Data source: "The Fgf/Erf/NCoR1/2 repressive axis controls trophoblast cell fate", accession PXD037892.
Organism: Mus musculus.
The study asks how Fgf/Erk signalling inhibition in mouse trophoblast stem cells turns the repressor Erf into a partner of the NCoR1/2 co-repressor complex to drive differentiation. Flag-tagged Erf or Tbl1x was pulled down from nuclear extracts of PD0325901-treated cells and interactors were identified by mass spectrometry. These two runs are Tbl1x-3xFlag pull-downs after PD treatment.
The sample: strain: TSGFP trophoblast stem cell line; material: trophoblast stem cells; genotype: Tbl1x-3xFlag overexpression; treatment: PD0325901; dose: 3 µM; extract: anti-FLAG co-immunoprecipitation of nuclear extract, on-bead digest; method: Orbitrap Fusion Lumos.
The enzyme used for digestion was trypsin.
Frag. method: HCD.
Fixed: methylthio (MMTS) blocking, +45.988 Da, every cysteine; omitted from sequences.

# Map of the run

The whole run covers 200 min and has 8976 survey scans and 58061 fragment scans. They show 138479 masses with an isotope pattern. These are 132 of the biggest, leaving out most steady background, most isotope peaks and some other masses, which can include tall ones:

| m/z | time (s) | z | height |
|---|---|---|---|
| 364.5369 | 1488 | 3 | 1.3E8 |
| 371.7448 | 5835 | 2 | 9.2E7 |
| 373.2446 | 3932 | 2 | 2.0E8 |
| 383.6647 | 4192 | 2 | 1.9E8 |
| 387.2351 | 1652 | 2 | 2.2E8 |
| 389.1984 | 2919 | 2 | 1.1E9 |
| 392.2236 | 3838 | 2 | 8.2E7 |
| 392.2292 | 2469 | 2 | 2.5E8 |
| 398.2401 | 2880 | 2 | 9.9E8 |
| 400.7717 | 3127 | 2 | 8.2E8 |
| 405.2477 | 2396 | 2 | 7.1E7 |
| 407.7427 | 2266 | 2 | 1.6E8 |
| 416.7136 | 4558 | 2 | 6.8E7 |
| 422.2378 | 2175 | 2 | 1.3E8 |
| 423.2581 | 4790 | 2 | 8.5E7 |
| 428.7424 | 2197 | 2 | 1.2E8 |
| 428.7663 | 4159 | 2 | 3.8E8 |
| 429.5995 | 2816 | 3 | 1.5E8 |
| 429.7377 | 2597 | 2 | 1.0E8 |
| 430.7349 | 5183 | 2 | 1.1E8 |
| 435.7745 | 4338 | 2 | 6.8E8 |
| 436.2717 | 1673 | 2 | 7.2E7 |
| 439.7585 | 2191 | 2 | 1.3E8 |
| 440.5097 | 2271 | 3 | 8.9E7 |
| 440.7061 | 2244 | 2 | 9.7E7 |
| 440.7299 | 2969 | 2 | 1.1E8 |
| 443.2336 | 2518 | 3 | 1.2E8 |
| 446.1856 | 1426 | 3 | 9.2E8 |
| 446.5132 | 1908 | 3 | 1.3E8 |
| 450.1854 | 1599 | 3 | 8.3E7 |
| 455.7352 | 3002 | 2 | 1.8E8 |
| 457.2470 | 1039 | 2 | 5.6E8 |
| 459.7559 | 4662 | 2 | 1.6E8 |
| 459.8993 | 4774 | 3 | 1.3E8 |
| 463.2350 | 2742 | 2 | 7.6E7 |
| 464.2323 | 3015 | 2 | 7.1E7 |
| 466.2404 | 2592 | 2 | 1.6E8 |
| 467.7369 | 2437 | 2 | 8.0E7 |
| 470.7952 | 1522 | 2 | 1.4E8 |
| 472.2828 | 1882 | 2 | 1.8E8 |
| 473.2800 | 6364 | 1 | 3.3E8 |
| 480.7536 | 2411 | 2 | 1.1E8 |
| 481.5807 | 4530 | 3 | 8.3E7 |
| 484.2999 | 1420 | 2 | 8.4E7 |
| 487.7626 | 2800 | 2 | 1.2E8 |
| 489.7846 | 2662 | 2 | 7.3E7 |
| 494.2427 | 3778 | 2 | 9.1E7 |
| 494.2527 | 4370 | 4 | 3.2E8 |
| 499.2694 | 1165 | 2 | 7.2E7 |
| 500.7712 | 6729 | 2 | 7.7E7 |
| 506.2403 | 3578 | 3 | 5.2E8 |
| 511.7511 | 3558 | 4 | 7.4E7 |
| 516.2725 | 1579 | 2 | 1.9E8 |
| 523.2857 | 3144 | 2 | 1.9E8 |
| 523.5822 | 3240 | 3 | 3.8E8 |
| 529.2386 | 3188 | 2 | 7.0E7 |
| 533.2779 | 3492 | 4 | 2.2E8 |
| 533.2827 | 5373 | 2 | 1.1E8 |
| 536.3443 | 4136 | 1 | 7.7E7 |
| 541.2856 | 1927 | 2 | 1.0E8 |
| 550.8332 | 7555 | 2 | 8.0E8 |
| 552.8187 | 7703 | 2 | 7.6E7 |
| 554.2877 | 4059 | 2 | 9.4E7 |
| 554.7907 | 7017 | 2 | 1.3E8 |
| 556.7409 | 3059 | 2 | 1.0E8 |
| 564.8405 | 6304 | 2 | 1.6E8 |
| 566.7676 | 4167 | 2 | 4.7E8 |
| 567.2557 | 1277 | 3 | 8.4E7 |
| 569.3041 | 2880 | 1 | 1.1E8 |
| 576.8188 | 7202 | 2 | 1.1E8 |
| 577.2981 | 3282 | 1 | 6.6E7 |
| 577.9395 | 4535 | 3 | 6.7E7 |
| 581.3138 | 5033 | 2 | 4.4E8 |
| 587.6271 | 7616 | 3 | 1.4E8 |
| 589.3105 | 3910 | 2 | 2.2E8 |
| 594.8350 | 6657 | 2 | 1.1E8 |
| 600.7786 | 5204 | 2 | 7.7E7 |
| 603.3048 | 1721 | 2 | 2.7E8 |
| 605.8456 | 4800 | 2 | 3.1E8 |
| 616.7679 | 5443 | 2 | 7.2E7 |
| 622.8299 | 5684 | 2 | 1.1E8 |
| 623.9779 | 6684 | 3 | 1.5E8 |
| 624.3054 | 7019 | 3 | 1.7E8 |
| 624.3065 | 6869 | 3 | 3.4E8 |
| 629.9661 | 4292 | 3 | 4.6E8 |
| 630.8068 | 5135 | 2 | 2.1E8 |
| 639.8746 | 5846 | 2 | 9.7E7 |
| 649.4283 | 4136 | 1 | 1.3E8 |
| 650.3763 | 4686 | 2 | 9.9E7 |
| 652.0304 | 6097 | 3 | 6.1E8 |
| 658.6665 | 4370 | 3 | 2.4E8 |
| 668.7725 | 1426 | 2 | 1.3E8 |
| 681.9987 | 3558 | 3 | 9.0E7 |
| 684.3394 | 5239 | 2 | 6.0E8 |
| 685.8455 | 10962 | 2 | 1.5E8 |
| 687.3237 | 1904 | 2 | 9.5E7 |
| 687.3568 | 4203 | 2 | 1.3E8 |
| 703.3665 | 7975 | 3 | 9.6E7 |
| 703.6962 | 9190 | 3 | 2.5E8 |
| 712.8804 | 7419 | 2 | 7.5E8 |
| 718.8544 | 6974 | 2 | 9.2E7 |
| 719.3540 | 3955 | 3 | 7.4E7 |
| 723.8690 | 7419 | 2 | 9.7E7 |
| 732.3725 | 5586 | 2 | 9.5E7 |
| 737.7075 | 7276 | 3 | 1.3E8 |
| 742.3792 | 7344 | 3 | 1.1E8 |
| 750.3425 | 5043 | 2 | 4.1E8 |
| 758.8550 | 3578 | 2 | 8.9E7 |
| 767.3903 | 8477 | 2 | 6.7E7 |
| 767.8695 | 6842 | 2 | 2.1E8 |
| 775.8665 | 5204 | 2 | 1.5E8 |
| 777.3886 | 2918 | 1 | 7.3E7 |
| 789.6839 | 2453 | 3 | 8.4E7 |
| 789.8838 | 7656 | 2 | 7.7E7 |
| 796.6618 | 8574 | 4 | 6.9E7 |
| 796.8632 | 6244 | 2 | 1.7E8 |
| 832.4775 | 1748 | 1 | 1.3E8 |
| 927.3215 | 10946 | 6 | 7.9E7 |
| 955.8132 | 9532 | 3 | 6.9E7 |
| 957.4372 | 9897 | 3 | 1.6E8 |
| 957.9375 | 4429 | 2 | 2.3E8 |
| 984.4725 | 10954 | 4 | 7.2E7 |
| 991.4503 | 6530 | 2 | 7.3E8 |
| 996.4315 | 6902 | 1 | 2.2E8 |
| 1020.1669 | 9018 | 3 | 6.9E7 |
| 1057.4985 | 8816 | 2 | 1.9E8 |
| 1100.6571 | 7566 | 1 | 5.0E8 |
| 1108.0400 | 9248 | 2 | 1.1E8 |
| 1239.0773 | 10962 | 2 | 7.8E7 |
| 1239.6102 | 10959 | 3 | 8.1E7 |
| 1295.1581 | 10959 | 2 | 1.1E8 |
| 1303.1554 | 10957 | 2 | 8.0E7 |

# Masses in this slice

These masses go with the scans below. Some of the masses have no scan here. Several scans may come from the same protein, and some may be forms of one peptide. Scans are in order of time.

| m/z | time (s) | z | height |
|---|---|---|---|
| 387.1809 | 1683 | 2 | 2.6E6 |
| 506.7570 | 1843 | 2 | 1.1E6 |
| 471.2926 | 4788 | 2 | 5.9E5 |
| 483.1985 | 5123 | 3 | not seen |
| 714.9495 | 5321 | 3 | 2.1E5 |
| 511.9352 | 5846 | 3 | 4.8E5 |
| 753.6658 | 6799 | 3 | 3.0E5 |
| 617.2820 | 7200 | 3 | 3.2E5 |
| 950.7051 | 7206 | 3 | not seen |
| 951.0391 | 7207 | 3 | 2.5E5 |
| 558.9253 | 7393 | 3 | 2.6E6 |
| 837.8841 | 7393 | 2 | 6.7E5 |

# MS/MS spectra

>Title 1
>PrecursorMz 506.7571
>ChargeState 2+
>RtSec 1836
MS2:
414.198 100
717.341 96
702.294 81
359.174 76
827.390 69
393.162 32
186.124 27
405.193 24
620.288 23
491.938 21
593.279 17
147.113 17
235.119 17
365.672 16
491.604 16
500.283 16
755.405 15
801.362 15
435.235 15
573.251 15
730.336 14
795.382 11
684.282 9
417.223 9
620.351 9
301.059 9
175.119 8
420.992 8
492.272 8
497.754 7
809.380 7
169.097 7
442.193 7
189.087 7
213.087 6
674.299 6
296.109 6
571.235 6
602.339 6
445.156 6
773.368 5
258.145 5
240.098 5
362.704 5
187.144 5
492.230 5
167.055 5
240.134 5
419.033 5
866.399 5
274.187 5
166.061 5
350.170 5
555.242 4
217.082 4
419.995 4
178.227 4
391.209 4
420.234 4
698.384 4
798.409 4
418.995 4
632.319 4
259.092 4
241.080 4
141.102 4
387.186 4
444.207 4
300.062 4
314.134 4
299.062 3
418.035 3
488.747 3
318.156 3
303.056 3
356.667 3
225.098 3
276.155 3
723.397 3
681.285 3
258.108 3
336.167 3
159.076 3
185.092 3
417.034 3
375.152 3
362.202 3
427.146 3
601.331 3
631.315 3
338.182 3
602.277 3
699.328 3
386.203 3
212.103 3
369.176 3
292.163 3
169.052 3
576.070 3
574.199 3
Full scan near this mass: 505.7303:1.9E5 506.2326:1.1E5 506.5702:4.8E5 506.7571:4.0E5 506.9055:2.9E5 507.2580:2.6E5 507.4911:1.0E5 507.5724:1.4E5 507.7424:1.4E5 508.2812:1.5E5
ID: GKPHTVPCK (prob. 0.99)
Peaks accounted for: 147.113 y1, 296.109 y2, 393.162 y3, 492.230 y4, 593.279 y5, 730.336 y6, 365.672 y6^2, 827.390 y7, 414.198 y7^2, 186.124 b2, 420.234 b4, 620.351 b6, 866.399 b8, 375.152 y3-H2O, 356.667 y6-H2O^2, 809.380 y7-H2O, 405.193 y7-H2O^2, 169.097 b2-NH3, 602.339 b6-H2O, 497.754 precursor-H2O^2, 318.156 PHT-H2O internal, 336.167 PHT internal, 338.182 HTV internal, 435.235 PHTV internal, 681.285 PHTVPC internal

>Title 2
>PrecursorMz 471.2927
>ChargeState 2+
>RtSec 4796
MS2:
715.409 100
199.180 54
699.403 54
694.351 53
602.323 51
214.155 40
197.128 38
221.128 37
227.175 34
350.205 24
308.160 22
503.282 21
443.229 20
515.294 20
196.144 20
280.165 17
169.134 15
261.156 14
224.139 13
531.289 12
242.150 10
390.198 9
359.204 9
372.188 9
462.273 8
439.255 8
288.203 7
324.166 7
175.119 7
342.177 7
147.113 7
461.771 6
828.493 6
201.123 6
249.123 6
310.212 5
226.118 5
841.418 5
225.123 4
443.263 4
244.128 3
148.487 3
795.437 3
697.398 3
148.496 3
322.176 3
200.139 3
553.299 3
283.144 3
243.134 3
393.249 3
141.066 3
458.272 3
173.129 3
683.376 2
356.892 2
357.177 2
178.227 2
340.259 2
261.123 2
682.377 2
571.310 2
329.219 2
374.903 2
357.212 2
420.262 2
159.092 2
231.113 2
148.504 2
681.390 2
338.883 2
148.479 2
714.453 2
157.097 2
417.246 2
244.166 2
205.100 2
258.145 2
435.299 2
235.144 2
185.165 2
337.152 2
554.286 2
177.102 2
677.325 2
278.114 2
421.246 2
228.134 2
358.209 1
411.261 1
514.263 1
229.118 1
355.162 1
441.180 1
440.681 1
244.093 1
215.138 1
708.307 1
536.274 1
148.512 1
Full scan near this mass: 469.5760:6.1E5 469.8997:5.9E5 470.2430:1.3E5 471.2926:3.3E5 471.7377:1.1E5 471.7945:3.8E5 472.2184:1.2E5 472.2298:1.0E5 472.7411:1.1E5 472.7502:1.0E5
ID: IIISGVPSR (prob. 0.99)
Peaks accounted for: 175.119 y1, 359.204 y3, 458.272 y4, 515.294 y5, 602.323 y6, 715.409 y7, 358.209 y7^2, 828.493 y8, 227.175 b2, 340.259 b3, 342.177 y3-NH3, 221.128 y4-NH3^2, 697.398 y7-H2O, 199.180 a2, 226.118 SGV-H2O internal, 244.128 SGV internal, 258.145 ISG internal, 357.212 ISGV internal

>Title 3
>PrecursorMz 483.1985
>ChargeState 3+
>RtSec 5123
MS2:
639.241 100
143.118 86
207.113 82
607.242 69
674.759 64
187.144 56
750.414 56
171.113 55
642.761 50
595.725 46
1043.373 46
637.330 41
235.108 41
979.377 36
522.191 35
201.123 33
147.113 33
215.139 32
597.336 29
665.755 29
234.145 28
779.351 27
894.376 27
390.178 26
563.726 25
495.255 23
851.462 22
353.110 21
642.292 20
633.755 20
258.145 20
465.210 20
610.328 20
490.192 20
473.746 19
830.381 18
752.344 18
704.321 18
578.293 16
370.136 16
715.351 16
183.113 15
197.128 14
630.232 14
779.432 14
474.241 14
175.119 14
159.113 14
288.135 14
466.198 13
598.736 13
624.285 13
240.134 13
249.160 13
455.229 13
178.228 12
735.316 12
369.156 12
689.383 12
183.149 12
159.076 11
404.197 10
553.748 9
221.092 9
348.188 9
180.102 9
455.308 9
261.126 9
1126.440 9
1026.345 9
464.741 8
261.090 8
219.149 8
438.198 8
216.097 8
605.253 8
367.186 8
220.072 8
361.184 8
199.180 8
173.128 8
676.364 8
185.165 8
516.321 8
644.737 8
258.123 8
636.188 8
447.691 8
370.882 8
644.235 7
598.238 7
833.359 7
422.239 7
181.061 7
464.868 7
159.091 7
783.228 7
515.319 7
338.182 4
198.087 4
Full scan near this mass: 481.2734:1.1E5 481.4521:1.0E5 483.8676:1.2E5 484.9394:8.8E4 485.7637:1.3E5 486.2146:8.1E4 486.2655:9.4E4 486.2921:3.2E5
ID: VASFCDHM(+15.99)FNSK (prob. 0.99)
Peaks accounted for: 147.113 y1, 234.145 y2, 348.188 y3, 495.255 y4, 642.292 y5, 779.351 y6, 390.178 y6^2, 894.376 y7, 447.691 y7^2, 1043.373 y8, 522.191 y8^2, 595.725 y9^2, 639.241 y10^2, 674.759 y11^2, 171.113 b2, 258.145 b3, 578.293 y5-CH4SO, 624.285 y5-H2O, 715.351 y6-CH4SO, 830.381 y7-CH4SO, 979.377 y8-CH4SO, 1026.345 y8-NH3, 490.192 y8-CH4SO^2, 1126.440 y9-CH4SO, 563.726 y9-CH4SO^2, 607.242 y10-CH4SO^2, 630.232 y10-H2O^2, 642.761 y11-CH4SO^2, 665.755 y11-H2O^2, 240.134 b3-H2O, 143.118 a2

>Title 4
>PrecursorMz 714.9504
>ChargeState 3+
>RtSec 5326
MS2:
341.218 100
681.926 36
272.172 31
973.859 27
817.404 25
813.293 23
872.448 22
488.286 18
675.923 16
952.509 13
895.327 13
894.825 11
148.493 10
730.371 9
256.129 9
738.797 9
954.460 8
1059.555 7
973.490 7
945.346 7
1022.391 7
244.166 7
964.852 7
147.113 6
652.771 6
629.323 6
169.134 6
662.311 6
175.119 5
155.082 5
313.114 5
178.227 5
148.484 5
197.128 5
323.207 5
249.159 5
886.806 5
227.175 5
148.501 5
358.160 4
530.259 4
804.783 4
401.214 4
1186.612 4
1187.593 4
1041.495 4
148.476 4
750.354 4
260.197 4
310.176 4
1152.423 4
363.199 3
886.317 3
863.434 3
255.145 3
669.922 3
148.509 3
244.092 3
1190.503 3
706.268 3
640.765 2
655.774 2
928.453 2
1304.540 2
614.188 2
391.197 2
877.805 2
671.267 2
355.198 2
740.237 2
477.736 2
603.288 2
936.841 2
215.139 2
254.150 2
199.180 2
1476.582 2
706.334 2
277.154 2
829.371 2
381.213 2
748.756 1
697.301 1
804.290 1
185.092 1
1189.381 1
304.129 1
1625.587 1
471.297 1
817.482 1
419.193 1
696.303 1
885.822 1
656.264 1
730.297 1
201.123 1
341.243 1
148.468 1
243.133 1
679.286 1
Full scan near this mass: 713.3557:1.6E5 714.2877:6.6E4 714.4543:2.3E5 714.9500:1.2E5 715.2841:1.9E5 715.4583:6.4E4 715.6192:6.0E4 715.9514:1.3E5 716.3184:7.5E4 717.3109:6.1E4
ID: VPGTYCGDNCSHSTVEEPR (prob. 0.99)
Peaks accounted for: 175.119 y1, 272.172 y2, 401.214 y3, 530.259 y4, 629.323 y5, 730.371 y6, 817.404 y7, 954.460 y8, 477.736 y8^2, 1041.495 y9, 1190.503 y10, 1304.540 y11, 652.771 y11^2, 1476.582 y13, 738.797 y13^2, 1625.587 y14, 813.293 y14^2, 894.825 y15^2, 945.346 y16^2, 973.859 y17^2, 1022.391 y18^2, 681.926 y18^3, 197.128 b2, 254.150 b3, 355.198 b4, 1189.381 b11, 255.145 y2-NH3, 804.290 y14-H2O^2, 804.783 y14-NH3^2, 885.822 y15-H2O^2, 886.317 y15-NH3^2, 936.841 y16-NH3^2, 964.852 y17-H2O^2, 706.268 b7-H2O, 748.756 b14-H2O^2, 169.134 a2, 256.129 PGT internal, 358.160 VEE internal, 419.193 PGTY internal, 895.327 y15^2 M+1

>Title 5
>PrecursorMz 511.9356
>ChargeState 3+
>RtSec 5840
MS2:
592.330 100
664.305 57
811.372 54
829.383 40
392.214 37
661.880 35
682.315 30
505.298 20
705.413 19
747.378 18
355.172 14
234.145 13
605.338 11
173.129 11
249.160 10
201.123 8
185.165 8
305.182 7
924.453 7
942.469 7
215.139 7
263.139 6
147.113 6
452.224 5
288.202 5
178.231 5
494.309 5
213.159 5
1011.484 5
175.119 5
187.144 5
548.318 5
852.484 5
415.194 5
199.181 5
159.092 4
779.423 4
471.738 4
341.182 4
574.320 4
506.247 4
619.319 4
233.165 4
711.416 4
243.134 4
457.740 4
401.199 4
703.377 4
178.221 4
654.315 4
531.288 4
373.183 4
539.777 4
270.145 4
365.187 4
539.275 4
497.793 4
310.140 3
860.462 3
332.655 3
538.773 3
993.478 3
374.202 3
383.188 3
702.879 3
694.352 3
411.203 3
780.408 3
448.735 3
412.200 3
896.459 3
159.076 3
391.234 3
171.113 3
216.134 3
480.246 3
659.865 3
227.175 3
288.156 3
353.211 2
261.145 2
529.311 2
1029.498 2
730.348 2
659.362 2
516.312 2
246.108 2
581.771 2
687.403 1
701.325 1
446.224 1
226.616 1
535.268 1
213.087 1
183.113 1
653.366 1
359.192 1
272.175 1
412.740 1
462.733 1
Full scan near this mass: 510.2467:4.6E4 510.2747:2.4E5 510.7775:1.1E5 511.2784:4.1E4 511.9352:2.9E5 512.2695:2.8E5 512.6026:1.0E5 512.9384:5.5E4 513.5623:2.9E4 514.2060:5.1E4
ID: ESRPPDFLSISASK (prob. 0.99)
Peaks accounted for: 147.113 y1, 234.145 y2, 305.182 y3, 392.214 y4, 505.298 y5, 592.330 y6, 705.413 y7, 353.211 y7^2, 852.484 y8, 659.362 y12^2, 702.879 y13^2, 373.183 b3, 682.315 b6, 829.383 b7, 415.194 b7^2, 942.469 b8, 471.738 b8^2, 1029.498 b9, 694.352 b13^2, 216.134 y2-H2O, 288.156 y3-NH3, 374.202 y4-H2O, 574.320 y6-H2O, 687.403 y7-H2O, 355.172 b3-H2O, 452.224 b4-H2O, 226.616 b4-H2O^2, 664.305 b6-H2O, 332.655 b6-H2O^2, 811.372 b7-H2O, 924.453 b8-H2O, 462.733 b8-H2O^2, 1011.484 b9-H2O, 506.247 b9-H2O^2, 159.076 SA internal, 173.129 LS-CO internal, 183.113 LS-H2O internal, 201.123 LS internal, 213.087 PD internal, 246.108 SAS internal, 310.140 PPD internal, 359.192 SISA internal, 659.865 y12^2 M+1, 703.377 y13^2 M+1

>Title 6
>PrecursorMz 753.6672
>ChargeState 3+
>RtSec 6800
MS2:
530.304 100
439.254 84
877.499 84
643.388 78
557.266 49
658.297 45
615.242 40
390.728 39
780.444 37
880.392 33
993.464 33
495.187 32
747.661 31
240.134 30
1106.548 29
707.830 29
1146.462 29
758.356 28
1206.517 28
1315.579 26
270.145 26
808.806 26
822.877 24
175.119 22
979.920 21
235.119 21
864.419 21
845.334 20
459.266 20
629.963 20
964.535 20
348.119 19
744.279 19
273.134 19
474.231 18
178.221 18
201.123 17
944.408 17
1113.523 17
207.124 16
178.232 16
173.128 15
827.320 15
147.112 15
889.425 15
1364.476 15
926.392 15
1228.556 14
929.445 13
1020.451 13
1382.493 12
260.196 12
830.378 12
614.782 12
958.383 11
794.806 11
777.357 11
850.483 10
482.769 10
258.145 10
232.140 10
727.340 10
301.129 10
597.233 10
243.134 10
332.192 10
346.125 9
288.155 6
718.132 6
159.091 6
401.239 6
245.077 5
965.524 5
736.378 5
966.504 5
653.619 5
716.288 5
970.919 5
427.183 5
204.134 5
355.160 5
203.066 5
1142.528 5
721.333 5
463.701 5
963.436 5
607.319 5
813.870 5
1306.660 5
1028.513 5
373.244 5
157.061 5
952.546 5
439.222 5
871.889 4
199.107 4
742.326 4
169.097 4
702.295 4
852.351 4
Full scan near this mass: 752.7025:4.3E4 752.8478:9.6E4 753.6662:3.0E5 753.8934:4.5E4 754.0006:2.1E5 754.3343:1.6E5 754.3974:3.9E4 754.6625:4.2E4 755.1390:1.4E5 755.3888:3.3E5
ID: (-17.03)-QMEKDETVSDCSPHIANIGR (prob. 0.99)
Peaks accounted for: 175.119 y1, 232.140 y2, 459.266 y4, 530.304 y5, 643.388 y6, 780.444 y7, 390.728 y7^2, 877.499 y8, 439.254 y8^2, 964.535 y9, 482.769 y9^2, 1113.523 y10, 557.266 y10^2, 1228.556 y11, 614.782 y11^2, 1315.579 y12, 658.297 y12^2, 707.830 y13^2, 758.356 y14^2, 822.877 y15^2, 880.392 y16^2, 629.963 y17^3, 615.242 b5, 744.279 b6, 845.334 b7, 944.408 b8, 1146.462 b10, 1382.493 b12, 808.806 b14^2, 813.870 y15-H2O^2, 597.233 b5-H2O, 827.320 b7-H2O, 926.392 b8-H2O, 463.701 b8-H2O^2, 1364.476 b12-H2O, 716.288 a6, 747.661 precursor-H2O^3, 173.128 TV-CO internal, 201.123 TV internal, 203.066 SD internal, 207.124 PH-CO internal, 235.119 PH internal, 240.134 EK-H2O internal, 245.077 DE internal, 258.145 EK internal, 270.145 TVS-H2O internal, 288.155 TVS internal, 346.125 DET internal

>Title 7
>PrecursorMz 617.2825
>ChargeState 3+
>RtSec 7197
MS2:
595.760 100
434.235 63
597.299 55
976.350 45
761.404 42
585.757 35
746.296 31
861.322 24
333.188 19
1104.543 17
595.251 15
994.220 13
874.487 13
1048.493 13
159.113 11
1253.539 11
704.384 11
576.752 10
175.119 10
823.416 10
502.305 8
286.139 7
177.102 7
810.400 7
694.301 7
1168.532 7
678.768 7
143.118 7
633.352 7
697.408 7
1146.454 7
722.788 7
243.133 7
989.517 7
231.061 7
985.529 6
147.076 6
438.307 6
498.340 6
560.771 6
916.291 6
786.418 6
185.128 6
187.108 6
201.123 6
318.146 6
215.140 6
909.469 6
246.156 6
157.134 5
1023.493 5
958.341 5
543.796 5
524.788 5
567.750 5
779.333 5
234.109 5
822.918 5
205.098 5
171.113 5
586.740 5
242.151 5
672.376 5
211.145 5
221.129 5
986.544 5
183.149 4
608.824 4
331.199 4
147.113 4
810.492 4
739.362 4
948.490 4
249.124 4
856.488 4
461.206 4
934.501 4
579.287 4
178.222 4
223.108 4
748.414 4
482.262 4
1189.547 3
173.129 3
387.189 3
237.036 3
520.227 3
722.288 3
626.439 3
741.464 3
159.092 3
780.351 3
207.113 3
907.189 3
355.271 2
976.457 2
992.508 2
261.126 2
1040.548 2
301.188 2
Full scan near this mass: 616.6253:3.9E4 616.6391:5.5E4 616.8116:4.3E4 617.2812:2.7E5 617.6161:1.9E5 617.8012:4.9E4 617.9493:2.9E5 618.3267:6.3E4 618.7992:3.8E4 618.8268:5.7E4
ID: KLLM(+15.99)MAGIDDCYTSAR (prob. 0.95)
Peaks accounted for: 175.119 y1, 246.156 y2, 333.188 y3, 434.235 y4, 597.299 y5, 746.296 y6, 861.322 y7, 976.350 y8, 1146.454 y10, 355.271 b3, 502.305 b4, 633.352 b5, 704.384 b6, 761.404 b7, 874.487 b8, 989.517 b9, 1104.543 b10, 1253.539 b11, 579.287 y5-H2O, 958.341 y8-H2O, 438.307 b4-CH4SO, 697.408 b7-CH4SO, 810.492 b8-CH4SO, 1040.548 b10-CH4SO, 1189.547 b11-CH4SO, 143.118 GI-CO internal, 171.113 GI internal, 231.061 DD internal, 242.151 AGI internal, 261.126 LM(+15.99) internal, 286.139 GID internal

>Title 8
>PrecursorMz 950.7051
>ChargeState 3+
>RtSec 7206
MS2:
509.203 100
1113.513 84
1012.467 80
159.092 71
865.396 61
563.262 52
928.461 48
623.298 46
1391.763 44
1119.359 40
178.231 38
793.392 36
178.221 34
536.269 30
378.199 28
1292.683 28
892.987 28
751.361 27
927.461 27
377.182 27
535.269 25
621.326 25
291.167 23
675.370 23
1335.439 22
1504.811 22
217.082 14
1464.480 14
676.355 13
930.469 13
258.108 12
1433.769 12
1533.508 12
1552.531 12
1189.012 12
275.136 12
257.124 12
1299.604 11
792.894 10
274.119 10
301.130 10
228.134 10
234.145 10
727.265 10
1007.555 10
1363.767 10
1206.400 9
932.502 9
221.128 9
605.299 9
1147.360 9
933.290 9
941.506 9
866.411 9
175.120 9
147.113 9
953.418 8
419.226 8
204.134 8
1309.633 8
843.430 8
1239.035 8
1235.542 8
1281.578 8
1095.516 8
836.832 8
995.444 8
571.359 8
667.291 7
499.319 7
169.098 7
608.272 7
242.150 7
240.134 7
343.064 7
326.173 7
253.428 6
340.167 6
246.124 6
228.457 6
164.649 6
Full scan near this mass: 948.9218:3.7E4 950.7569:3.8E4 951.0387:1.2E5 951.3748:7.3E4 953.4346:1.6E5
ID: GNSSDHEGCWSEESWTFNQSGTSGSK (prob. 0.99)
Peaks accounted for: 147.113 y1, 234.145 y2, 291.167 y3, 378.199 y4, 536.269 y6, 623.298 y7, 751.361 y8, 865.396 y9, 1012.467 y10, 1113.513 y11, 1299.604 y12, 727.265 b7, 933.290 b9, 1119.359 b10, 1206.400 b11, 1335.439 b12, 1464.480 b13, 605.299 y7-H2O, 995.444 y10-NH3, 1095.516 y11-H2O, 1281.578 y12-H2O, 1533.508 b14-H2O, 217.082 SE internal, 246.124 WS-CO internal, 274.119 WS internal, 159.092 Imm-W

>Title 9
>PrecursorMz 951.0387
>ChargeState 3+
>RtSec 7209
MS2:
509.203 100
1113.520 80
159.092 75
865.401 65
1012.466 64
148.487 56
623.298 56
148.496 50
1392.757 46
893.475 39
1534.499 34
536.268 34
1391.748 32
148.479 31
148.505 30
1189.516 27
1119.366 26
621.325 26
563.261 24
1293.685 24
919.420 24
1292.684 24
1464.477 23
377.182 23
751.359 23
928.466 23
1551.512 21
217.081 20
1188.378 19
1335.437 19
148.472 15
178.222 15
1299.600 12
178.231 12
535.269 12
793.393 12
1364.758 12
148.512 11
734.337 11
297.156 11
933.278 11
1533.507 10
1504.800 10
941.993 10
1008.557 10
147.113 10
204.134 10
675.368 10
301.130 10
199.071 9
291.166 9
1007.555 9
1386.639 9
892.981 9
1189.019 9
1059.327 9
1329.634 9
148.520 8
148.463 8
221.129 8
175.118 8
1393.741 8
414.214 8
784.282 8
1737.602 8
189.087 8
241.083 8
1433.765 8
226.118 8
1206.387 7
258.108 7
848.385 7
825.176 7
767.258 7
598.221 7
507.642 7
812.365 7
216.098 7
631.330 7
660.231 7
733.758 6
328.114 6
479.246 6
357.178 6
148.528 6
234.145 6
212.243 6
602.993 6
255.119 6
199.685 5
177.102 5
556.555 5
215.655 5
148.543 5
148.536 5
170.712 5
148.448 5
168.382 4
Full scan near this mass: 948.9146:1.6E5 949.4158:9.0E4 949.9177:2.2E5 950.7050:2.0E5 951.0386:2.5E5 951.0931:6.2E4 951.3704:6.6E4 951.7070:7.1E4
ID: GNSSDHEGCWSEESWTFNQSGTSGSK picked at isotope +1 (prob. 0.99)
Peaks accounted for: 147.113 y1, 234.145 y2, 291.166 y3, 479.246 y5, 536.268 y6, 623.298 y7, 751.359 y8, 865.401 y9, 1012.466 y10, 1113.520 y11, 1299.600 y12, 1386.639 y13, 598.221 b6, 784.282 b8, 933.278 b9, 1119.366 b10, 1206.387 b11, 1335.437 b12, 1464.477 b13, 1551.512 b14, 1737.602 b15, 734.337 y8-NH3, 767.258 b8-NH3, 1188.378 b11-H2O, 1533.507 b14-H2O, 1534.499 b14-NH3, 159.092 Imm-W

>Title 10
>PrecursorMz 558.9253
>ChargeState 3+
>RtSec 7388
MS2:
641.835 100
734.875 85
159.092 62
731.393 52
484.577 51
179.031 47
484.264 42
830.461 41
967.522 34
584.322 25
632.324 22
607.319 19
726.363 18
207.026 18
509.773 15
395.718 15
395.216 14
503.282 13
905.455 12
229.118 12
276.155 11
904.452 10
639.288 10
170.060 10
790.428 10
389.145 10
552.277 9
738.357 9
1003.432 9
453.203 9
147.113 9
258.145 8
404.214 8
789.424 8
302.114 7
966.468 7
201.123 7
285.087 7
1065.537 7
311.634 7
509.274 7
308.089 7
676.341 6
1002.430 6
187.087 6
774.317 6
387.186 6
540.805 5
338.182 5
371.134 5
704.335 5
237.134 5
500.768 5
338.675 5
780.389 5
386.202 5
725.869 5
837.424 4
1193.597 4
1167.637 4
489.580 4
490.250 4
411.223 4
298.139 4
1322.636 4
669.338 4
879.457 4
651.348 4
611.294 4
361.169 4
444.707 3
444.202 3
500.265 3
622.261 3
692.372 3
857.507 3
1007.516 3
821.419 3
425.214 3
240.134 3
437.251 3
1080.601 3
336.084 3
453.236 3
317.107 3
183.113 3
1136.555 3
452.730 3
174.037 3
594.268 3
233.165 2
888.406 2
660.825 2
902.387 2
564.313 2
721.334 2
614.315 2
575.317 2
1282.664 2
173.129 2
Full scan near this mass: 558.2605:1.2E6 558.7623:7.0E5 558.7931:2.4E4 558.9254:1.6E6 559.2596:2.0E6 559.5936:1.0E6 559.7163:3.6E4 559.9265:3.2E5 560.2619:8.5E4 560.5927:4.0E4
ID: GCWDSIHVVEVQEK (prob. 0.99)
Peaks accounted for: 147.113 y1, 276.155 y2, 404.214 y3, 503.282 y4, 632.324 y5, 731.393 y6, 830.461 y7, 967.522 y8, 484.264 y8^2, 1080.601 y9, 540.805 y9^2, 1167.637 y10, 584.322 y10^2, 1282.664 y11, 641.835 y11^2, 734.875 y12^2, 490.250 y12^3, 207.026 b2, 258.145 y2-H2O, 386.202 y3-H2O, 387.186 y3-NH3, 614.315 y5-H2O, 575.317 y10-H2O^2, 725.869 y12-H2O^2, 726.363 y12-NH3^2, 179.031 a2, 173.129 SI-CO internal, 183.113 SI-H2O internal, 201.123 SI internal, 229.118 VE internal, 237.134 HV internal, 302.114 WD internal, 308.089 CW-CO internal, 336.084 CW internal, 338.182 SIH internal, 371.134 WDS-H2O internal, 389.145 WDS internal, 437.251 SIHV internal, 159.092 Imm-W

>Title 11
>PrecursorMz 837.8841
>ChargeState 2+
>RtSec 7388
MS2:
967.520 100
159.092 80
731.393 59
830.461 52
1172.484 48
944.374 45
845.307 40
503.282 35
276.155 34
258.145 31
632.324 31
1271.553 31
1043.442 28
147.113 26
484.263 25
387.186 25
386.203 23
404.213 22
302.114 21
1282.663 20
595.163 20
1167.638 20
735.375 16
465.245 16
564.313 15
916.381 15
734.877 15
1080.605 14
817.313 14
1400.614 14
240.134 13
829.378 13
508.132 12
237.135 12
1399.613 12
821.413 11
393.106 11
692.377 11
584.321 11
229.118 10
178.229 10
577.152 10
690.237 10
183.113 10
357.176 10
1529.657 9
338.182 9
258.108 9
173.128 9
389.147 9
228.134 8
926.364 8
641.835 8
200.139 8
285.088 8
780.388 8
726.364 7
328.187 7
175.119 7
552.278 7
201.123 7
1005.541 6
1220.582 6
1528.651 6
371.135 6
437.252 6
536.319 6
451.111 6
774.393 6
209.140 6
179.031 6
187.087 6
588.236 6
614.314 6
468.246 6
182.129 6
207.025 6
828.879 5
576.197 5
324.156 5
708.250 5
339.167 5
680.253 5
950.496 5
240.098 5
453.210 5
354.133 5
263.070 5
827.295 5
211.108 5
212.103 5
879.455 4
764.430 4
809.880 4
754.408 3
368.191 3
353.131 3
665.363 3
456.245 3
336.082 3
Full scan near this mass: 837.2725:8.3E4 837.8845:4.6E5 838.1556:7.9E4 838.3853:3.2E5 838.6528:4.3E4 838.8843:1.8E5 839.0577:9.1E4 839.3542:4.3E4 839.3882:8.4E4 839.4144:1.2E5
The same neutral mass as scan 10, in a different charge state and at about the same time. Recurring here: that scan's y8, y8^2, y9, y10, y10^2, y11, y11^2 and y12^2.
ID: GCWDSIHVVEVQEK (prob. 0.99)
Peaks accounted for: 147.113 y1, 276.155 y2, 404.213 y3, 503.282 y4, 632.324 y5, 731.393 y6, 830.461 y7, 967.520 y8, 484.263 y8^2, 1080.605 y9, 1167.638 y10, 584.321 y10^2, 1282.663 y11, 641.835 y11^2, 734.877 y12^2, 207.025 b2, 393.106 b3, 508.132 b4, 595.163 b5, 708.250 b6, 845.307 b7, 944.374 b8, 1043.442 b9, 1172.484 b10, 1271.553 b11, 1399.613 b12, 1528.651 b13, 258.145 y2-H2O, 386.203 y3-H2O, 387.186 y3-NH3, 614.314 y5-H2O, 950.496 y8-NH3, 726.364 y12-NH3^2, 577.152 b5-H2O, 690.237 b6-H2O, 827.295 b7-H2O, 926.364 b8-H2O, 179.031 a2, 680.253 a6, 817.313 a7, 916.381 a8, 828.879 precursor-H2O^2, 829.378 precursor-NH3^2, 173.128 SI-CO internal, 183.113 SI-H2O internal, 200.139 VQ-CO internal, 201.123 SI internal, 209.140 HV-CO internal, 211.108 VE-H2O internal, 228.134 VQ internal, 229.118 VE internal, 237.135 HV internal, 240.098 QE-H2O internal, 258.108 QE internal, 302.114 WD internal, 328.187 VVE internal, 336.082 CW internal, 338.182 SIH internal, 339.167 EVQ-H2O internal, 357.176 EVQ internal, 371.135 WDS-H2O internal, 389.147 WDS internal, 437.252 SIHV internal, 451.111 CWD internal, 453.210 DSIH internal, 456.245 VEVQ internal, 465.245 HVVE internal, 159.092 Imm-W, 735.375 y12^2 M+1, 1400.614 b12 M+1, 1529.657 b13 M+1

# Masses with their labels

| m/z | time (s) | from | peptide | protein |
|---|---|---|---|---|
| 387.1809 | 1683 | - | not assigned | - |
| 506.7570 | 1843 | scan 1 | GKPHTVPCK | Rps2 |
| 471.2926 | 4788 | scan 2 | IIISGVPSR | Bbx |
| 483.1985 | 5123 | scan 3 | VASFCDHM(+15.99)FNSK | C1qc |
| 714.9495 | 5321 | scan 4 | VPGTYCGDNCSHSTVEEPR | Bbx |
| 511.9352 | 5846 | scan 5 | ESRPPDFLSISASK | Bbx |
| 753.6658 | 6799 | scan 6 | (-17.03)-QMEKDETVSDCSPHIANIGR | Capzb |
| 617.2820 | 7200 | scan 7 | KLLM(+15.99)MAGIDDCYTSAR | Rps2 |
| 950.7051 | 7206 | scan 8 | GNSSDHEGCWSEESWTFNQSGTSGSK | Bbx |
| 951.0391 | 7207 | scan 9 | GNSSDHEGCWSEESWTFNQSGTSGSK picked at isotope +1 | Bbx |
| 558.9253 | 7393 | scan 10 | GCWDSIHVVEVQEK | Capzb |
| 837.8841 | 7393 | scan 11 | GCWDSIHVVEVQEK | Capzb |

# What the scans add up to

- Scans 1 and 7: 2 peptides of Small ribosomal subunit protein uS5 (Rps2, P25444). These scans cover residues 175-183 and 212-227 of its 293 residues.
- Scans 2, 4, 5, 8 and 9: 4 peptides of HMG box transcription factor BBX (Bbx, Q8VBW5). These scans cover residues 415-423, 547-560, 644-669 and 832-850 of its 907 residues.
- Scans 6, 10 and 11: 2 peptides of F-actin-capping protein subunit beta (Capzb, P47757). These scans cover residues 146-159 and 196-215 of its 277 residues.